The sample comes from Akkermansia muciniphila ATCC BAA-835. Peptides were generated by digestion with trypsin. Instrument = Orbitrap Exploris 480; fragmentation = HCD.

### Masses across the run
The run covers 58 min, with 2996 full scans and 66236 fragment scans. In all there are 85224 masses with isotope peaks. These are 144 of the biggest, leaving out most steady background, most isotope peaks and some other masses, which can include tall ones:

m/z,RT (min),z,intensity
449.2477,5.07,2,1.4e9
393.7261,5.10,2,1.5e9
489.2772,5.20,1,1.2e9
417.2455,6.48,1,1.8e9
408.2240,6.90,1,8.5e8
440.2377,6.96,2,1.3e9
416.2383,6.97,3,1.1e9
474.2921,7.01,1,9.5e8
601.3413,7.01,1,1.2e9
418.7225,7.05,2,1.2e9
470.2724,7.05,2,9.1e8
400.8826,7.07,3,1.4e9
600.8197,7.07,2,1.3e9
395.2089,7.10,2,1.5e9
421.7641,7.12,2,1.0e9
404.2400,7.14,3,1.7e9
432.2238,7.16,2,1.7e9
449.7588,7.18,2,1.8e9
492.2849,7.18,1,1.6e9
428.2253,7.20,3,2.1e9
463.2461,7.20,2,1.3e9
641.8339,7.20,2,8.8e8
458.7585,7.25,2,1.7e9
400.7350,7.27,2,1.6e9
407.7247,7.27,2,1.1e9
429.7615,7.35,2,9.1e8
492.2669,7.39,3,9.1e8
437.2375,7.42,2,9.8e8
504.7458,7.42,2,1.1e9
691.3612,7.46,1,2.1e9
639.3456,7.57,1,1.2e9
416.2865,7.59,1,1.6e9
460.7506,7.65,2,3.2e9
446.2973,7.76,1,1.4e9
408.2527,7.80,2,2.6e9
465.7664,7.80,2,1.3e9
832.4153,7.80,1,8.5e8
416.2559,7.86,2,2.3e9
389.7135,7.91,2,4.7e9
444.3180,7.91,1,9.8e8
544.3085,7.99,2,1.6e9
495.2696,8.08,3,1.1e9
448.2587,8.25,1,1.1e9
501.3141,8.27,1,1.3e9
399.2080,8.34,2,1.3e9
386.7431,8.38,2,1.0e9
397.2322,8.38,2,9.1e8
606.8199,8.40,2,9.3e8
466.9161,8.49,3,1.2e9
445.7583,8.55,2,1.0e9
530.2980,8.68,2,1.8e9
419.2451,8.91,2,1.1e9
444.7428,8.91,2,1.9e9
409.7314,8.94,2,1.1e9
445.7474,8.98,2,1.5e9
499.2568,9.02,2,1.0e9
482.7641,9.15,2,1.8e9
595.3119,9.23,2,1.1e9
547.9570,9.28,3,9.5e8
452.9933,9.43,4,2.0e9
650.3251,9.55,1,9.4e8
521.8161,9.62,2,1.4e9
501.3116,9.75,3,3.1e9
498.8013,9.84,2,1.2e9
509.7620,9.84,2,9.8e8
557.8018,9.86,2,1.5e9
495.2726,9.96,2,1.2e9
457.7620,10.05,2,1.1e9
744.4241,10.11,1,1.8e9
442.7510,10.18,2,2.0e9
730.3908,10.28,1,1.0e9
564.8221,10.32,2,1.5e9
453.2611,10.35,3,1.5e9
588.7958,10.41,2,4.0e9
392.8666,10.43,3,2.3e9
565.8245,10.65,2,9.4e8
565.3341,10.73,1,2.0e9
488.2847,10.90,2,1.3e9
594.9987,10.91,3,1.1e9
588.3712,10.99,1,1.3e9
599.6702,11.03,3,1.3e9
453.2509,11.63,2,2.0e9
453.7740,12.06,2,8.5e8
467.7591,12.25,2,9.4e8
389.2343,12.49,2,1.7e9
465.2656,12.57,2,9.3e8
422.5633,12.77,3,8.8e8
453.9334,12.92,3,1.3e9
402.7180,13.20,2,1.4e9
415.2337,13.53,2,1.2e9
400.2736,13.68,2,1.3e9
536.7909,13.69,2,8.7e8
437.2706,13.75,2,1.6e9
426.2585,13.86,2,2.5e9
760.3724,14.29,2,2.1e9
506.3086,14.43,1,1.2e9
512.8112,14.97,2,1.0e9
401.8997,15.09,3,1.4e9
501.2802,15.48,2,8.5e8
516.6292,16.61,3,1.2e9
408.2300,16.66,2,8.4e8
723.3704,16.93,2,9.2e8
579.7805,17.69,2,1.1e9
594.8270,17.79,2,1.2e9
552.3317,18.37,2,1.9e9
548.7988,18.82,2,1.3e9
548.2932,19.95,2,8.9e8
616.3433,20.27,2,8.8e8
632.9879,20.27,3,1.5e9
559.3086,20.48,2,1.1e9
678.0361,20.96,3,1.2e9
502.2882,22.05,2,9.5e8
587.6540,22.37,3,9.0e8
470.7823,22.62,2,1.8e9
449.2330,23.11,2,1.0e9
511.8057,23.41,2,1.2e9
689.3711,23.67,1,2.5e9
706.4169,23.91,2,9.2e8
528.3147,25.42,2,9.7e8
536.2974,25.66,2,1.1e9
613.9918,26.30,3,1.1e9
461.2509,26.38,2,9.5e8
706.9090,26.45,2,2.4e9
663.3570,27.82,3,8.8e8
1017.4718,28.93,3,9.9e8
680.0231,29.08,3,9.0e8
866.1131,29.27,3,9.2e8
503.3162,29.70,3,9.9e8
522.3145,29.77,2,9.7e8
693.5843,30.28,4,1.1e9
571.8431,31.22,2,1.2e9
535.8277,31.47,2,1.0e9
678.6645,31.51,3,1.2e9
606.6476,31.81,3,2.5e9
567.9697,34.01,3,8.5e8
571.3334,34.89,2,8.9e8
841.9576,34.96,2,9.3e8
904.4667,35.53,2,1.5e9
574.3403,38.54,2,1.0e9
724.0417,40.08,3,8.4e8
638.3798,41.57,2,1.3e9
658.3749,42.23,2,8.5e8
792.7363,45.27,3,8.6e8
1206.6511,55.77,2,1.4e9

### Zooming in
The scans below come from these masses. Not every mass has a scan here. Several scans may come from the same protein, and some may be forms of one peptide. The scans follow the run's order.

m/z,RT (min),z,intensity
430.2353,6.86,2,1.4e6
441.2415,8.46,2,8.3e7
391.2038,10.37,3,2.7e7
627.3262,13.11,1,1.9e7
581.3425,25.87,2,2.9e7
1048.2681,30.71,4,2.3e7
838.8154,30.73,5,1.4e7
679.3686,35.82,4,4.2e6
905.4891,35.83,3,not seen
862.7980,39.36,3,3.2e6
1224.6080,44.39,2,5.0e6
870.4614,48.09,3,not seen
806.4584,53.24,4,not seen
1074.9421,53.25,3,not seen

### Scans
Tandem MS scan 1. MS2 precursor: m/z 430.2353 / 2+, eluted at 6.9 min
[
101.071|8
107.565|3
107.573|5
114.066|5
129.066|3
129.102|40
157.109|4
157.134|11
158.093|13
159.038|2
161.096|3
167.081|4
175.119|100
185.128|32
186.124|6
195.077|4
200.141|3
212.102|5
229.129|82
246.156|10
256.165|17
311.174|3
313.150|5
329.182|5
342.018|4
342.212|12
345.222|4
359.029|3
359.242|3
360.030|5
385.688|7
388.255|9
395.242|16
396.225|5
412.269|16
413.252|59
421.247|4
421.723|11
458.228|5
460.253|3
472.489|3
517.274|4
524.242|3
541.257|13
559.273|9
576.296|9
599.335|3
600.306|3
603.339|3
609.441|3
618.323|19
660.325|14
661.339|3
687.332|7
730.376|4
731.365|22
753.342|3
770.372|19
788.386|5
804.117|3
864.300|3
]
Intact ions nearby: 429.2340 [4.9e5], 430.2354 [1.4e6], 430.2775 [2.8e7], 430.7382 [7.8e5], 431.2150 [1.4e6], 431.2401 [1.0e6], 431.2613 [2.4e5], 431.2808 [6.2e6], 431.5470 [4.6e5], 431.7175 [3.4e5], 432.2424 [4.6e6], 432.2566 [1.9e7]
Fragment ions:
ion	m/z
y1	175.119
y2	246.156
y3	345.222
y4	460.253
y6	660.325
y7	731.365
b2	200.141
y1-H2O	157.109
y1-NH3	158.093
y2-NH3	229.129
precursor-NH3^2+	421.723
Top candidate: KAAEDVAR
How sure: very strong
Next best: n/a

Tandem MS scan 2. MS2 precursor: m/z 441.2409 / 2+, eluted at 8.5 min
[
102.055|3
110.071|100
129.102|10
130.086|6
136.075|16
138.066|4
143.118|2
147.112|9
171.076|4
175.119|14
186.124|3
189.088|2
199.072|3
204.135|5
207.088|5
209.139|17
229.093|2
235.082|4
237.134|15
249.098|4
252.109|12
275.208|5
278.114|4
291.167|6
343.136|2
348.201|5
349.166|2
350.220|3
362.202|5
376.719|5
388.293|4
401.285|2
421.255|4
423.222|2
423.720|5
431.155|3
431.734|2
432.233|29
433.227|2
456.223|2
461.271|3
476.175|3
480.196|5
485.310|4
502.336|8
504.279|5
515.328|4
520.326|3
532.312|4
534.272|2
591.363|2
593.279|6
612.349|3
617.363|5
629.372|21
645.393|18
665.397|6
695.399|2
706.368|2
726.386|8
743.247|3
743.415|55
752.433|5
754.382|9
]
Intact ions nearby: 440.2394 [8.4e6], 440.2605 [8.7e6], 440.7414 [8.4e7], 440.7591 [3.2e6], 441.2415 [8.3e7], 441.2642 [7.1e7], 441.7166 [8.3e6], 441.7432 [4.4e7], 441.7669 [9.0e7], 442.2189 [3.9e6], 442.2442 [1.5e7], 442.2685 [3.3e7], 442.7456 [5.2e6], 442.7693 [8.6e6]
Fragment ions:
ion	m/z
y1	147.112
y2	275.208
y3	388.293
y4	502.336
y5	665.397
y6	752.433
y6^2+	376.719
y1-H2O	129.102
y1-NH3	130.086
y4-NH3	485.310
b2-H2O	199.072
b4-H2O	476.175
a1	102.055
a2	189.088
precursor-H2O^2+	432.233
imm(Y)	136.075
Top candidate: ESYNLKK
How sure: very strong
Next best: n/a

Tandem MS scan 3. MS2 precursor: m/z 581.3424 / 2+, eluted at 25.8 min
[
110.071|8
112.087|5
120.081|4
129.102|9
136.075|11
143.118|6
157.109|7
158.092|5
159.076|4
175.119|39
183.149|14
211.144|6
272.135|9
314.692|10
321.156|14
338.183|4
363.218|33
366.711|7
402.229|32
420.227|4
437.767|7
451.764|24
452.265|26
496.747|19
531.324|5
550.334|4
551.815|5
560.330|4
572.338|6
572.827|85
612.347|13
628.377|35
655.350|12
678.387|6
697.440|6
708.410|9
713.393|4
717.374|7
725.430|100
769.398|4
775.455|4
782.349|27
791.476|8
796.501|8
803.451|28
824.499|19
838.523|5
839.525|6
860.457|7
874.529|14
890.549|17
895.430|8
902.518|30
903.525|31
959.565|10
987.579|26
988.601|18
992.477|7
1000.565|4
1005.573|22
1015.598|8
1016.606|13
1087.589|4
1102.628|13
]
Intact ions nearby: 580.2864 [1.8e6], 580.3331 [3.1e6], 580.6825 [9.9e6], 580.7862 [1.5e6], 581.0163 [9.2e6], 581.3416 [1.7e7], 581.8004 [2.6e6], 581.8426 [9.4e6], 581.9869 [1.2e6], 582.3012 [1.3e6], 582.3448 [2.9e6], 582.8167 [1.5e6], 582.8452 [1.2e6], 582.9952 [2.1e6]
Fragment ions:
ion	m/z
y1	175.119
y2	338.183
y4	550.334
y5	678.387
y6	791.476
y7	890.549
y8	1005.573
b2	272.135
b5	612.347
b6	725.430
b6^2+	363.218
b7	824.499
y1-H2O	157.109
y1-NH3	158.092
y2-NH3	321.156
y3-NH3	420.227
b6-NH3	708.410
a6	697.440
a7	796.501
precursor-H2O^2+	572.338
precursor-NH3^2+	572.827
imm(R-NH3)	112.087
imm(Y)	136.075
Top candidate: RDVLQIVYR
How sure: very strong
Next best: n/a
Probable co-eluting peptide: HERVPLAVIPPATLAR (3+, m/z 580.68): y5 531.324, y6 628.377, b7 803.451, b8 902.518, b9 1015.598

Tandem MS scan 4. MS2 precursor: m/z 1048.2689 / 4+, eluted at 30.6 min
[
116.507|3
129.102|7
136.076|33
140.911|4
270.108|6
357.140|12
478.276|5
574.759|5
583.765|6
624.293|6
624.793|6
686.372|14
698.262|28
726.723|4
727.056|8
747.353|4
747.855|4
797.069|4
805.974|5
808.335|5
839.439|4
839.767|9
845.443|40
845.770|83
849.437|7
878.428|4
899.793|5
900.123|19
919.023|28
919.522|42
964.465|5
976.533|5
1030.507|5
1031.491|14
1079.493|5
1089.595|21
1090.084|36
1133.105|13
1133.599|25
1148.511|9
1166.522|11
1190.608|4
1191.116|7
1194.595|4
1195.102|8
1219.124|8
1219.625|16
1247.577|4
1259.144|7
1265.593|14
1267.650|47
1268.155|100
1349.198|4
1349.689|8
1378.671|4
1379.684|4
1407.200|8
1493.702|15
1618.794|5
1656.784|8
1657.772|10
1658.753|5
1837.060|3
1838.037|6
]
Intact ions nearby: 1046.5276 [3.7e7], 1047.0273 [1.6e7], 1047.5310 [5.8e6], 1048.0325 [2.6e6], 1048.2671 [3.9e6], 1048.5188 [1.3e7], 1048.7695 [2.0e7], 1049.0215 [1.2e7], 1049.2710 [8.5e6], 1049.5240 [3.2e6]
Fragment ions:
ion	m/z
y13^2+	805.974
y15	1837.060
y15^2+	919.023
y16^2+	976.533
y18^2+	1089.595
y18^3+	726.723
y19^2+	1133.105
y20^2+	1190.608
y21^2+	1219.124
y22^2+	1267.650
y22^3+	845.443
y23^2+	1349.198
y23^3+	899.793
b6	686.372
b7	849.437
b8	964.465
b9	1079.493
b10	1166.522
b10^2+	583.765
b11	1265.593
b12	1378.671
b13	1493.702
b13^2+	747.353
b14	1656.784
y1-H2O	129.102
y22-NH3^2+	1259.144
b10-H2O	1148.511
b10-H2O^2+	574.759
b11-H2O	1247.577
b11-H2O^2+	624.293
b11-NH3^2+	624.793
int(PGD)	270.108
int(PGDS)	357.140
imm(Y)	136.076
y18^3+ isotope	727.056
b13^2+ isotope	747.855
y22^3+ isotope	845.770
y15^2+ isotope	919.522
y19^2+ isotope	1133.599
y20^2+ isotope	1191.116
y21^2+ isotope	1219.625
y22^2+ isotope	1268.155
y23^2+ isotope	1349.689
b12 isotope	1379.684
Top candidate: KLDETVYDDSVLDYPGDSPEDPEPLLIHRESYNLKK
How sure: strong
Next best: n/a

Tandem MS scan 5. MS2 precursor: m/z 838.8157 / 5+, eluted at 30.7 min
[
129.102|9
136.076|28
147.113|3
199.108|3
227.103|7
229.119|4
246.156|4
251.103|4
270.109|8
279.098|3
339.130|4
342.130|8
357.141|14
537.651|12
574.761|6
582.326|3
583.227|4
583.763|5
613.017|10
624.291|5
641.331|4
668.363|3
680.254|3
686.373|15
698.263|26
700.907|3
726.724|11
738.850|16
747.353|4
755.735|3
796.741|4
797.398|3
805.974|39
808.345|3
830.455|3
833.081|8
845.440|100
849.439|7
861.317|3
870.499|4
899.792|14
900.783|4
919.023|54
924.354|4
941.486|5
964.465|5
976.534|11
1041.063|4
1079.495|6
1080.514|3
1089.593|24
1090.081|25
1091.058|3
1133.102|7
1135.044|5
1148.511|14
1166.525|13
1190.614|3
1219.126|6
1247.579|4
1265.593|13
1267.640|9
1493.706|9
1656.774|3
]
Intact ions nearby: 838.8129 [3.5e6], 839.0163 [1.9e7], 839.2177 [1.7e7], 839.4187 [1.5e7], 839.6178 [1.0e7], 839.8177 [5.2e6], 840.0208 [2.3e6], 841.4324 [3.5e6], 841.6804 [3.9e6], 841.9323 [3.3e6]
Same neutral mass as scan 4, at another charge and at about the same time. Recurring here: that scan's y18^2+, y18^3+, y19^2+, y20^2+, y21^2+, y22^2+, y22^3+ and y23^3+.
Fragment ions:
ion	m/z
y1	147.113
y11^2+	700.907
y13^2+	805.974
y13^3+	537.651
y14^2+	870.499
y15^2+	919.023
y15^3+	613.017
y16^2+	976.534
y17^2+	1041.063
y18^2+	1089.593
y18^3+	726.724
y19^2+	1133.102
y19^3+	755.735
y20^2+	1190.614
y21^2+	1219.126
y22^2+	1267.640
y22^3+	845.440
y23^3+	899.792
b6	686.373
b7	849.439
b8	964.465
b9	1079.495
b10	1166.525
b10^2+	583.763
b11	1265.593
b13	1493.706
b13^2+	747.353
b14	1656.774
y1-H2O	129.102
b6-H2O	668.363
b10-H2O	1148.511
b10-H2O^2+	574.761
b11-H2O	1247.579
b11-H2O^2+	624.291
b13-NH3^2+	738.850
int(PE-CO)	199.108
int(PE)	227.103
int(LD)	229.119
int(SY)	251.103
int(PGD)	270.109
int(YD)	279.098
int(PED)	342.130
int(PGDS)	357.141
imm(Y)	136.076
Top candidate: KLDETVYDDSVLDYPGDSPEDPEPLLIHRESYNLKK
How sure: very strong
Next best: n/a

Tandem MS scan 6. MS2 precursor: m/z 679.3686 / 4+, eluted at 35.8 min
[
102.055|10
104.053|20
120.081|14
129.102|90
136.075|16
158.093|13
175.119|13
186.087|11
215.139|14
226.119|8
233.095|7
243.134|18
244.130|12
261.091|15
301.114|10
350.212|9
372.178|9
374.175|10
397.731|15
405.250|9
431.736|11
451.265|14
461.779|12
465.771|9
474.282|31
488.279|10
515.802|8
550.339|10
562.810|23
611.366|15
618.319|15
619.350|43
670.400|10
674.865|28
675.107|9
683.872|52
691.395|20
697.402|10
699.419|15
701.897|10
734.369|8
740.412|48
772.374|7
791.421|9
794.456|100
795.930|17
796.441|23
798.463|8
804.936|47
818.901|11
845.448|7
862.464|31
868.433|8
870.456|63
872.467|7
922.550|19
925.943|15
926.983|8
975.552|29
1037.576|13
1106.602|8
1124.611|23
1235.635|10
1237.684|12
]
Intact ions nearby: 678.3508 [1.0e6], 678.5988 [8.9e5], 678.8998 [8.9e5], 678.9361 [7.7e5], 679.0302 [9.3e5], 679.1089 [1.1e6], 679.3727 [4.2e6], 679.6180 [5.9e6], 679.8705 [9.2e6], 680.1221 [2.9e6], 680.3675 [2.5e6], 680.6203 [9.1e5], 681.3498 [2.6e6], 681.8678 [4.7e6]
Fragment ions:
ion	m/z
y1	175.119
y3	451.265
y4	550.339
y5	697.402
y6	794.456
y6^2+	397.731
y7	922.550
y7^2+	461.779
y8	1037.576
y9	1124.611
y9^2+	562.810
y10	1237.684
y10^2+	619.350
y11^2+	683.872
y12^2+	740.412
y13^2+	804.936
y14^2+	870.456
b3	405.250
b6	791.421
b7	862.464
b7^2+	431.736
b8	975.552
b8^2+	488.279
b9	1106.602
b10	1235.635
b10^2+	618.319
b11^2+	674.865
b13^2+	795.930
y1-NH3	158.093
b7-NH3	845.448
precursor-NH3^4+	675.107
int(EL-CO)	215.139
int(ME-CO)	233.095
int(EL)	243.134
int(DK)	244.130
int(ME)	261.091
int(ELE)	372.178
int(IME)	374.175
imm(E)	102.055
imm(M)	104.053
imm(F)	120.081
imm(Y)	136.075
Top candidate: KLYKEEAIMELELSDKPFVLYR
How sure: very strong
Next best: n/a

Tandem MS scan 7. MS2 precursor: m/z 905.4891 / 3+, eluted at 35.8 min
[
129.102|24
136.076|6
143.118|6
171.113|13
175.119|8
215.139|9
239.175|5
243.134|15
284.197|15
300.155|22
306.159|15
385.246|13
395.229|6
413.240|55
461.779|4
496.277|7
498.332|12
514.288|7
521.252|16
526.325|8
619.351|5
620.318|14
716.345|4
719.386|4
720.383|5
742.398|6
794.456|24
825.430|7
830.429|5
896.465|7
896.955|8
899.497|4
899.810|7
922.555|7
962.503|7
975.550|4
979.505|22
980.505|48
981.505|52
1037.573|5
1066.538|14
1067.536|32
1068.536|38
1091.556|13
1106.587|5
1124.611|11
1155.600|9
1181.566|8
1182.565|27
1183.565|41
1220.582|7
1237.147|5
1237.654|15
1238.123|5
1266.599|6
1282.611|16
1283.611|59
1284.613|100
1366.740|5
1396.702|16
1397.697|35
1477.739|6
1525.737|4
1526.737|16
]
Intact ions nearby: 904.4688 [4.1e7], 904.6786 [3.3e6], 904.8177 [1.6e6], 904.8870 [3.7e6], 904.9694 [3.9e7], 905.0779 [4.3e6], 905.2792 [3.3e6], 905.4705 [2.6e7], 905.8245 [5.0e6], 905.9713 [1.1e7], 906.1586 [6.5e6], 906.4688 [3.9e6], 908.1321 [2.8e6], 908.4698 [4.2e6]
The same neutral mass as scan 6, in a different charge state and at about the same time. Shared peaks include scan 6's b9, y1, y6, y7, y7^2+, y8, y9 and y10^2+.
Fragment ions:
ion	m/z
y1	175.119
y6	794.456
y7	922.555
y7^2+	461.779
y8	1037.573
y9	1124.611
y10^2+	619.351
y11	1366.740
y16^2+	962.503
y18^2+	1091.556
y19^2+	1155.600
y20^2+	1237.147
b8	975.550
b9	1106.587
b12	1477.739
b15^2+	896.955
b14-H2O^2+	830.429
precursor-H2O^3+	899.497
precursor-NH3^3+	899.810
imm(Y)	136.076
y20^2+ isotope	1237.654
Top candidate: KLYKEEAIMELELSDKPFVLYR
How sure: strong
Next best: n/a
Probable co-eluting peptide: IGIEITDSPYVVTNMR (2+, m/z 904.47): b2 171.113, b3 284.197, y2 306.159, b4 413.240, y4 521.252, b5 526.325, y5 620.318, y6 719.386, b7 742.398, y8 979.505, y9 1066.538, y10 1181.566, y11 1282.611

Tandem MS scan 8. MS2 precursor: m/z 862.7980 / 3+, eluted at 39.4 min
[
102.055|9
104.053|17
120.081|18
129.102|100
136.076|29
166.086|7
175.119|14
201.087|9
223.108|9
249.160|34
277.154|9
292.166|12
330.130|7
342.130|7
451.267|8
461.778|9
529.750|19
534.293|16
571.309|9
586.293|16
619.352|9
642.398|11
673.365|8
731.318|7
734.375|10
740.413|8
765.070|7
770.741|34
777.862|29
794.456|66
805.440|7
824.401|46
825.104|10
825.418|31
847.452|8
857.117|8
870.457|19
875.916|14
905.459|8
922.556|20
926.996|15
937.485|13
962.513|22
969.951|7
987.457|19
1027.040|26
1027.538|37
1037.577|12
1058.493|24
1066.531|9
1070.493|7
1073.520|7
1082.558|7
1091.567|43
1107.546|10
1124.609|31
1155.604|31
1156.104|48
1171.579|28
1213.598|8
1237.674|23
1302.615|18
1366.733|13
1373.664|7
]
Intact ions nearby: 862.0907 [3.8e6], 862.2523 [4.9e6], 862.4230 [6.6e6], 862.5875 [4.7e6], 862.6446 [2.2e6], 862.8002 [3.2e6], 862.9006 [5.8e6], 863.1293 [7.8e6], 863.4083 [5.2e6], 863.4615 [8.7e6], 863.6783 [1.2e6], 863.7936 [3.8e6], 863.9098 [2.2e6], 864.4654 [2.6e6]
Compared with scan 6, this peptide measures about 128.07 Da lighter. The peaks in common include that scan's y6, y7, y7^2+, y8, y9, y10^2+, y12^2+ and y14^2+. Shifted by that mass: that scan's b7 to 734.375 (b6 here), b10 to 1107.546 (b9 here).
Fragment ions:
ion	m/z
y1	175.119
y3	451.267
y6	794.456
y7	922.556
y7^2+	461.778
y8	1037.577
y9	1124.609
y10^2+	619.352
y11	1366.733
y12^2+	740.413
y14^2+	870.457
y15^2+	926.996
y16^2+	962.513
y17^2+	1027.040
y18^2+	1091.567
y19^2+	1155.604
y19^3+	770.741
b2	277.154
b4	534.293
b6	734.375
b7	847.452
b9	1107.546
y18-H2O^2+	1082.558
b14-NH3^2+	824.401
a2	249.160
precursor-NH3^3+	857.117
int(EA)	201.087
int(YK)	292.166
int(EEA)	330.130
imm(E)	102.055
imm(M)	104.053
imm(F)	120.081
imm(Y)	136.076
y17^2+ isotope	1027.538
y19^2+ isotope	1156.104
Top candidate: LYKEEAIMELELSDKPFVLYR
How sure: strong
Next best: n/a
Probable co-eluting peptide: SMPSREEAVALMAEGF (2+, m/z 862.90): y1 166.086, y2 223.108, b9 987.457, b10 1058.493, b11 1171.579, b12 1302.615

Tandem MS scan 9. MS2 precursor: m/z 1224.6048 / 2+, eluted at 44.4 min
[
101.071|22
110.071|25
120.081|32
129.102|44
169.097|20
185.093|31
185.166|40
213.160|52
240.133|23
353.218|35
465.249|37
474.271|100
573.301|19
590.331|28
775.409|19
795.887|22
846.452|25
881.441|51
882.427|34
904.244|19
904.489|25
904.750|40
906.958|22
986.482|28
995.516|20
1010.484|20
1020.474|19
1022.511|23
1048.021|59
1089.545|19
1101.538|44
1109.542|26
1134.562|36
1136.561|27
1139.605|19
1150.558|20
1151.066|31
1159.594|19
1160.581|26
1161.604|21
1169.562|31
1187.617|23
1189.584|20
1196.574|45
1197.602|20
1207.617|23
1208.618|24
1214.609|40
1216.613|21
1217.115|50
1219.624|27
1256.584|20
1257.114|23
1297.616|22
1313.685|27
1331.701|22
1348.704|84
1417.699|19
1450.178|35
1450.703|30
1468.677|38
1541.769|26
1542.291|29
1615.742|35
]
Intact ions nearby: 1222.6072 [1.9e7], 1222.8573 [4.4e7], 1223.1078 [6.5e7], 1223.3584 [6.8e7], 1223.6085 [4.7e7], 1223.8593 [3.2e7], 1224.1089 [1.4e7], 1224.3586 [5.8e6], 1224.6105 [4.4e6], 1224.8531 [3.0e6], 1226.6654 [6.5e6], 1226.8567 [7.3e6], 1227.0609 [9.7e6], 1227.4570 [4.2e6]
Fragment ions: none made
Top candidate: unidentified

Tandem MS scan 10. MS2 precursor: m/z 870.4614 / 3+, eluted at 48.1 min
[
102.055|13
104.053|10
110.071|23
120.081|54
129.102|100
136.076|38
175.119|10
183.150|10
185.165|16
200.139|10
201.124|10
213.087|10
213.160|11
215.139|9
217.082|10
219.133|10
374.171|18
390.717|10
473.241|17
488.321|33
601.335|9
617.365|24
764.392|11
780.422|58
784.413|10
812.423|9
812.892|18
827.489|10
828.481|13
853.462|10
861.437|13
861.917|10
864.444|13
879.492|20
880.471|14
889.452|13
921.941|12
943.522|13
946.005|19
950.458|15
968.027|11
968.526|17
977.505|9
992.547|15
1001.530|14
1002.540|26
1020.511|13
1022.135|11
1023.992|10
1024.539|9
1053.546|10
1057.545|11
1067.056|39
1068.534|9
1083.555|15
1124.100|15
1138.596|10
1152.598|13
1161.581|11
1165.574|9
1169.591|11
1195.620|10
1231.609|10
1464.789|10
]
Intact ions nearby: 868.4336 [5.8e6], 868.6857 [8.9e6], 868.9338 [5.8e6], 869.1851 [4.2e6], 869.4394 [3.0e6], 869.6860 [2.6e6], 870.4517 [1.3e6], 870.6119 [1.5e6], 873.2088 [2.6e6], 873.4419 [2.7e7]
Fragment ions:
ion	m/z
y2	219.133
y18^2+	1020.511
b13^2+	764.392
b15^2+	889.452
b16^2+	946.005
b17^2+	1002.540
b18^2+	1067.056
b21^2+	1195.620
y2-H2O	201.124
y19-NH3^2+	1068.534
precursor-NH3^3+	864.444
imm(E)	102.055
imm(Y)	136.076
Top candidate: DVLQIVYRRPDGDYSIIELGSSL with an M+1 precursor
How sure: moderate
Next best: n/a

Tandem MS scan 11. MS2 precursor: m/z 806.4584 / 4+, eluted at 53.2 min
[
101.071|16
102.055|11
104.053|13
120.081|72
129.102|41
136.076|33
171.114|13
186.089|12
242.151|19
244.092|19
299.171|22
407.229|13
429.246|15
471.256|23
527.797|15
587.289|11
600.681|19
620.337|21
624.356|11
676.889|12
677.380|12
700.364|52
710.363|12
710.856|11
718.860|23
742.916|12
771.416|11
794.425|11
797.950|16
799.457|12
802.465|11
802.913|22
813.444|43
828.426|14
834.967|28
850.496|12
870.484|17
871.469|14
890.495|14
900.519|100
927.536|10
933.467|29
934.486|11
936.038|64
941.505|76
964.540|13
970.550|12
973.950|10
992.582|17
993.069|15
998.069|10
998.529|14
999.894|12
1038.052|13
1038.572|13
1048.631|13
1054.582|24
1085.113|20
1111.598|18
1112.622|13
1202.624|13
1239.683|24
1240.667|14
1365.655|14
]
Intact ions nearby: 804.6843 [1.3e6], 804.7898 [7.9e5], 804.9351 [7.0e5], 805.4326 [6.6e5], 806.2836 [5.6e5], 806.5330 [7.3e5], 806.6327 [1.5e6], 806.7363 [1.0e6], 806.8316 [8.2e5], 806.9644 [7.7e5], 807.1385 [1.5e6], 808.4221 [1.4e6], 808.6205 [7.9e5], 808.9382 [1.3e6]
Fragment ions:
ion	m/z
y9	1048.631
y14^2+	802.465
y16^2+	900.519
y16^3+	600.681
y17^2+	936.038
y17^3+	624.356
y18^2+	992.582
y20^2+	1085.113
b5	587.289
b6	700.364
b7	813.444
b7^2+	407.229
b8	941.505
b8^2+	471.256
b9	1054.582
b9^2+	527.797
b10	1111.598
b11	1239.683
b11^2+	620.337
b12^2+	676.889
y17-NH3^2+	927.536
int(LG)	171.114
int(GQ)	186.089
int(LQ)	242.151
int(QLG)	299.171
imm(Q)	101.071
imm(E)	102.055
imm(Y)	136.076
Top candidate: TREEALLQLGQIAPVEQNALAEYLKKLAL
How sure: strong
Next best: n/a

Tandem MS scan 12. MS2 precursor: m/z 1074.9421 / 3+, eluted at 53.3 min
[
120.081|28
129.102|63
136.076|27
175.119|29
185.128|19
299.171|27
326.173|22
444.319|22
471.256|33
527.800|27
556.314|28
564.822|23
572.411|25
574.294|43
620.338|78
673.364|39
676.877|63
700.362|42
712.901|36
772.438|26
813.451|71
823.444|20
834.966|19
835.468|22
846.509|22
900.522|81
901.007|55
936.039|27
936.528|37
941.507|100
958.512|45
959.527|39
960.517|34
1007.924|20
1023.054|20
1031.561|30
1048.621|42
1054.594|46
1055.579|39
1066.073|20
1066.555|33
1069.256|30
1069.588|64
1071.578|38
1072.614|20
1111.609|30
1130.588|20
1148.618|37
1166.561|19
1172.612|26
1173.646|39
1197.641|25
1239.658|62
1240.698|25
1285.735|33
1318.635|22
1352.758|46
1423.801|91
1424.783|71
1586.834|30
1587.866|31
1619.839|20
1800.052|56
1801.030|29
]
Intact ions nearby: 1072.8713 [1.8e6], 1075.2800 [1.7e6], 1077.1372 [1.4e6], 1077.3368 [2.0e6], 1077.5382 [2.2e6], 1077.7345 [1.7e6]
The same neutral mass as scan 11, in a different charge state and at about the same time. Recurring here: that scan's b9^2+, b10, b11, b11^2+, b12^2+, y9, y16^2+ and y17^2+.
Fragment ions:
ion	m/z
y4	444.319
y5	572.411
y9	1048.621
y16	1800.052
y16^2+	900.522
y17^2+	936.039
b6	700.362
b7	813.451
b8	941.507
b8^2+	471.256
b9	1054.594
b9^2+	527.800
b10	1111.609
b10^2+	556.314
b11	1239.658
b11^2+	620.338
b12	1352.758
b12^2+	676.877
b13	1423.801
b19^2+	1031.561
y2-H2O	185.128
b19-NH3^2+	1023.054
precursor-NH3^3+	1069.256
int(QLG)	299.171
int(PVE)	326.173
imm(Y)	136.076
precursor-NH3^3+ isotope	1069.588
Top candidate: TREEALLQLGQIAPVEQNALAEYLKKLAL
How sure: strong
Next best: n/a
Probable co-eluting peptide: MDMAIDNALTLWVVGDQVR (2+, m/z 1074.03): y1 175.119, y5 574.294, y6 673.364, y7 772.438, y8 958.512, y11 1285.735

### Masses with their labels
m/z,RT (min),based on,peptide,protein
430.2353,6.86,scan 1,KAAEDVAR,Polynucleotide adenylyltransferase/metal dependent phosphohydrolase (B2UM12)
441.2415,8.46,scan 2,ESYNLKK,Ribosome hibernation promoting factor (B2UQU2)
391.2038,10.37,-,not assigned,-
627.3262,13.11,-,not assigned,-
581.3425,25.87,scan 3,RDVLQIVYR,Ribosome hibernation promoting factor (B2UQU2)
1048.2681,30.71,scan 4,KLDETVYDDSVLDYPGDSPEDPEPLLIHRESYNLKK,Ribosome hibernation promoting factor (B2UQU2)
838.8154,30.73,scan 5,KLDETVYDDSVLDYPGDSPEDPEPLLIHRESYNLKK,Ribosome hibernation promoting factor (B2UQU2)
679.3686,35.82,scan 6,KLYKEEAIMELELSDKPFVLYR,Ribosome hibernation promoting factor (B2UQU2)
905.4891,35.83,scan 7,KLYKEEAIMELELSDKPFVLYR,Ribosome hibernation promoting factor (B2UQU2)
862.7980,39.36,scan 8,LYKEEAIMELELSDKPFVLYR,Ribosome hibernation promoting factor (B2UQU2)
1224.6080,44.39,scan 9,not assigned,-
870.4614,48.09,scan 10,DVLQIVYRRPDGDYSIIELGSSL with an M+1 precursor (uncertain),"Ribosome hibernation promoting factor (B2UQU2), if the peptide is right"
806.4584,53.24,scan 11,TREEALLQLGQIAPVEQNALAEYLKKLAL,Polynucleotide adenylyltransferase/metal dependent phosphohydrolase (B2UM12)
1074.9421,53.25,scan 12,TREEALLQLGQIAPVEQNALAEYLKKLAL,Polynucleotide adenylyltransferase/metal dependent phosphohydrolase (B2UM12)

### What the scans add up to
- Scans 1, 11 and 12: 2 peptides of Polynucleotide adenylyltransferase/metal dependent phosphohydrolase (Amuc_1636, B2UM12). These scans cover residues 12-19 and 436-464 of its 464 residues.
- Scans 2, 3, 4, 5, 6, 7 and 8: 5 peptides of Ribosome hibernation promoting factor (Amuc_0999, B2UQU2). These scans cover residues 114-170 and 174-182 of its 197 residues. Scan 10 may belong here too.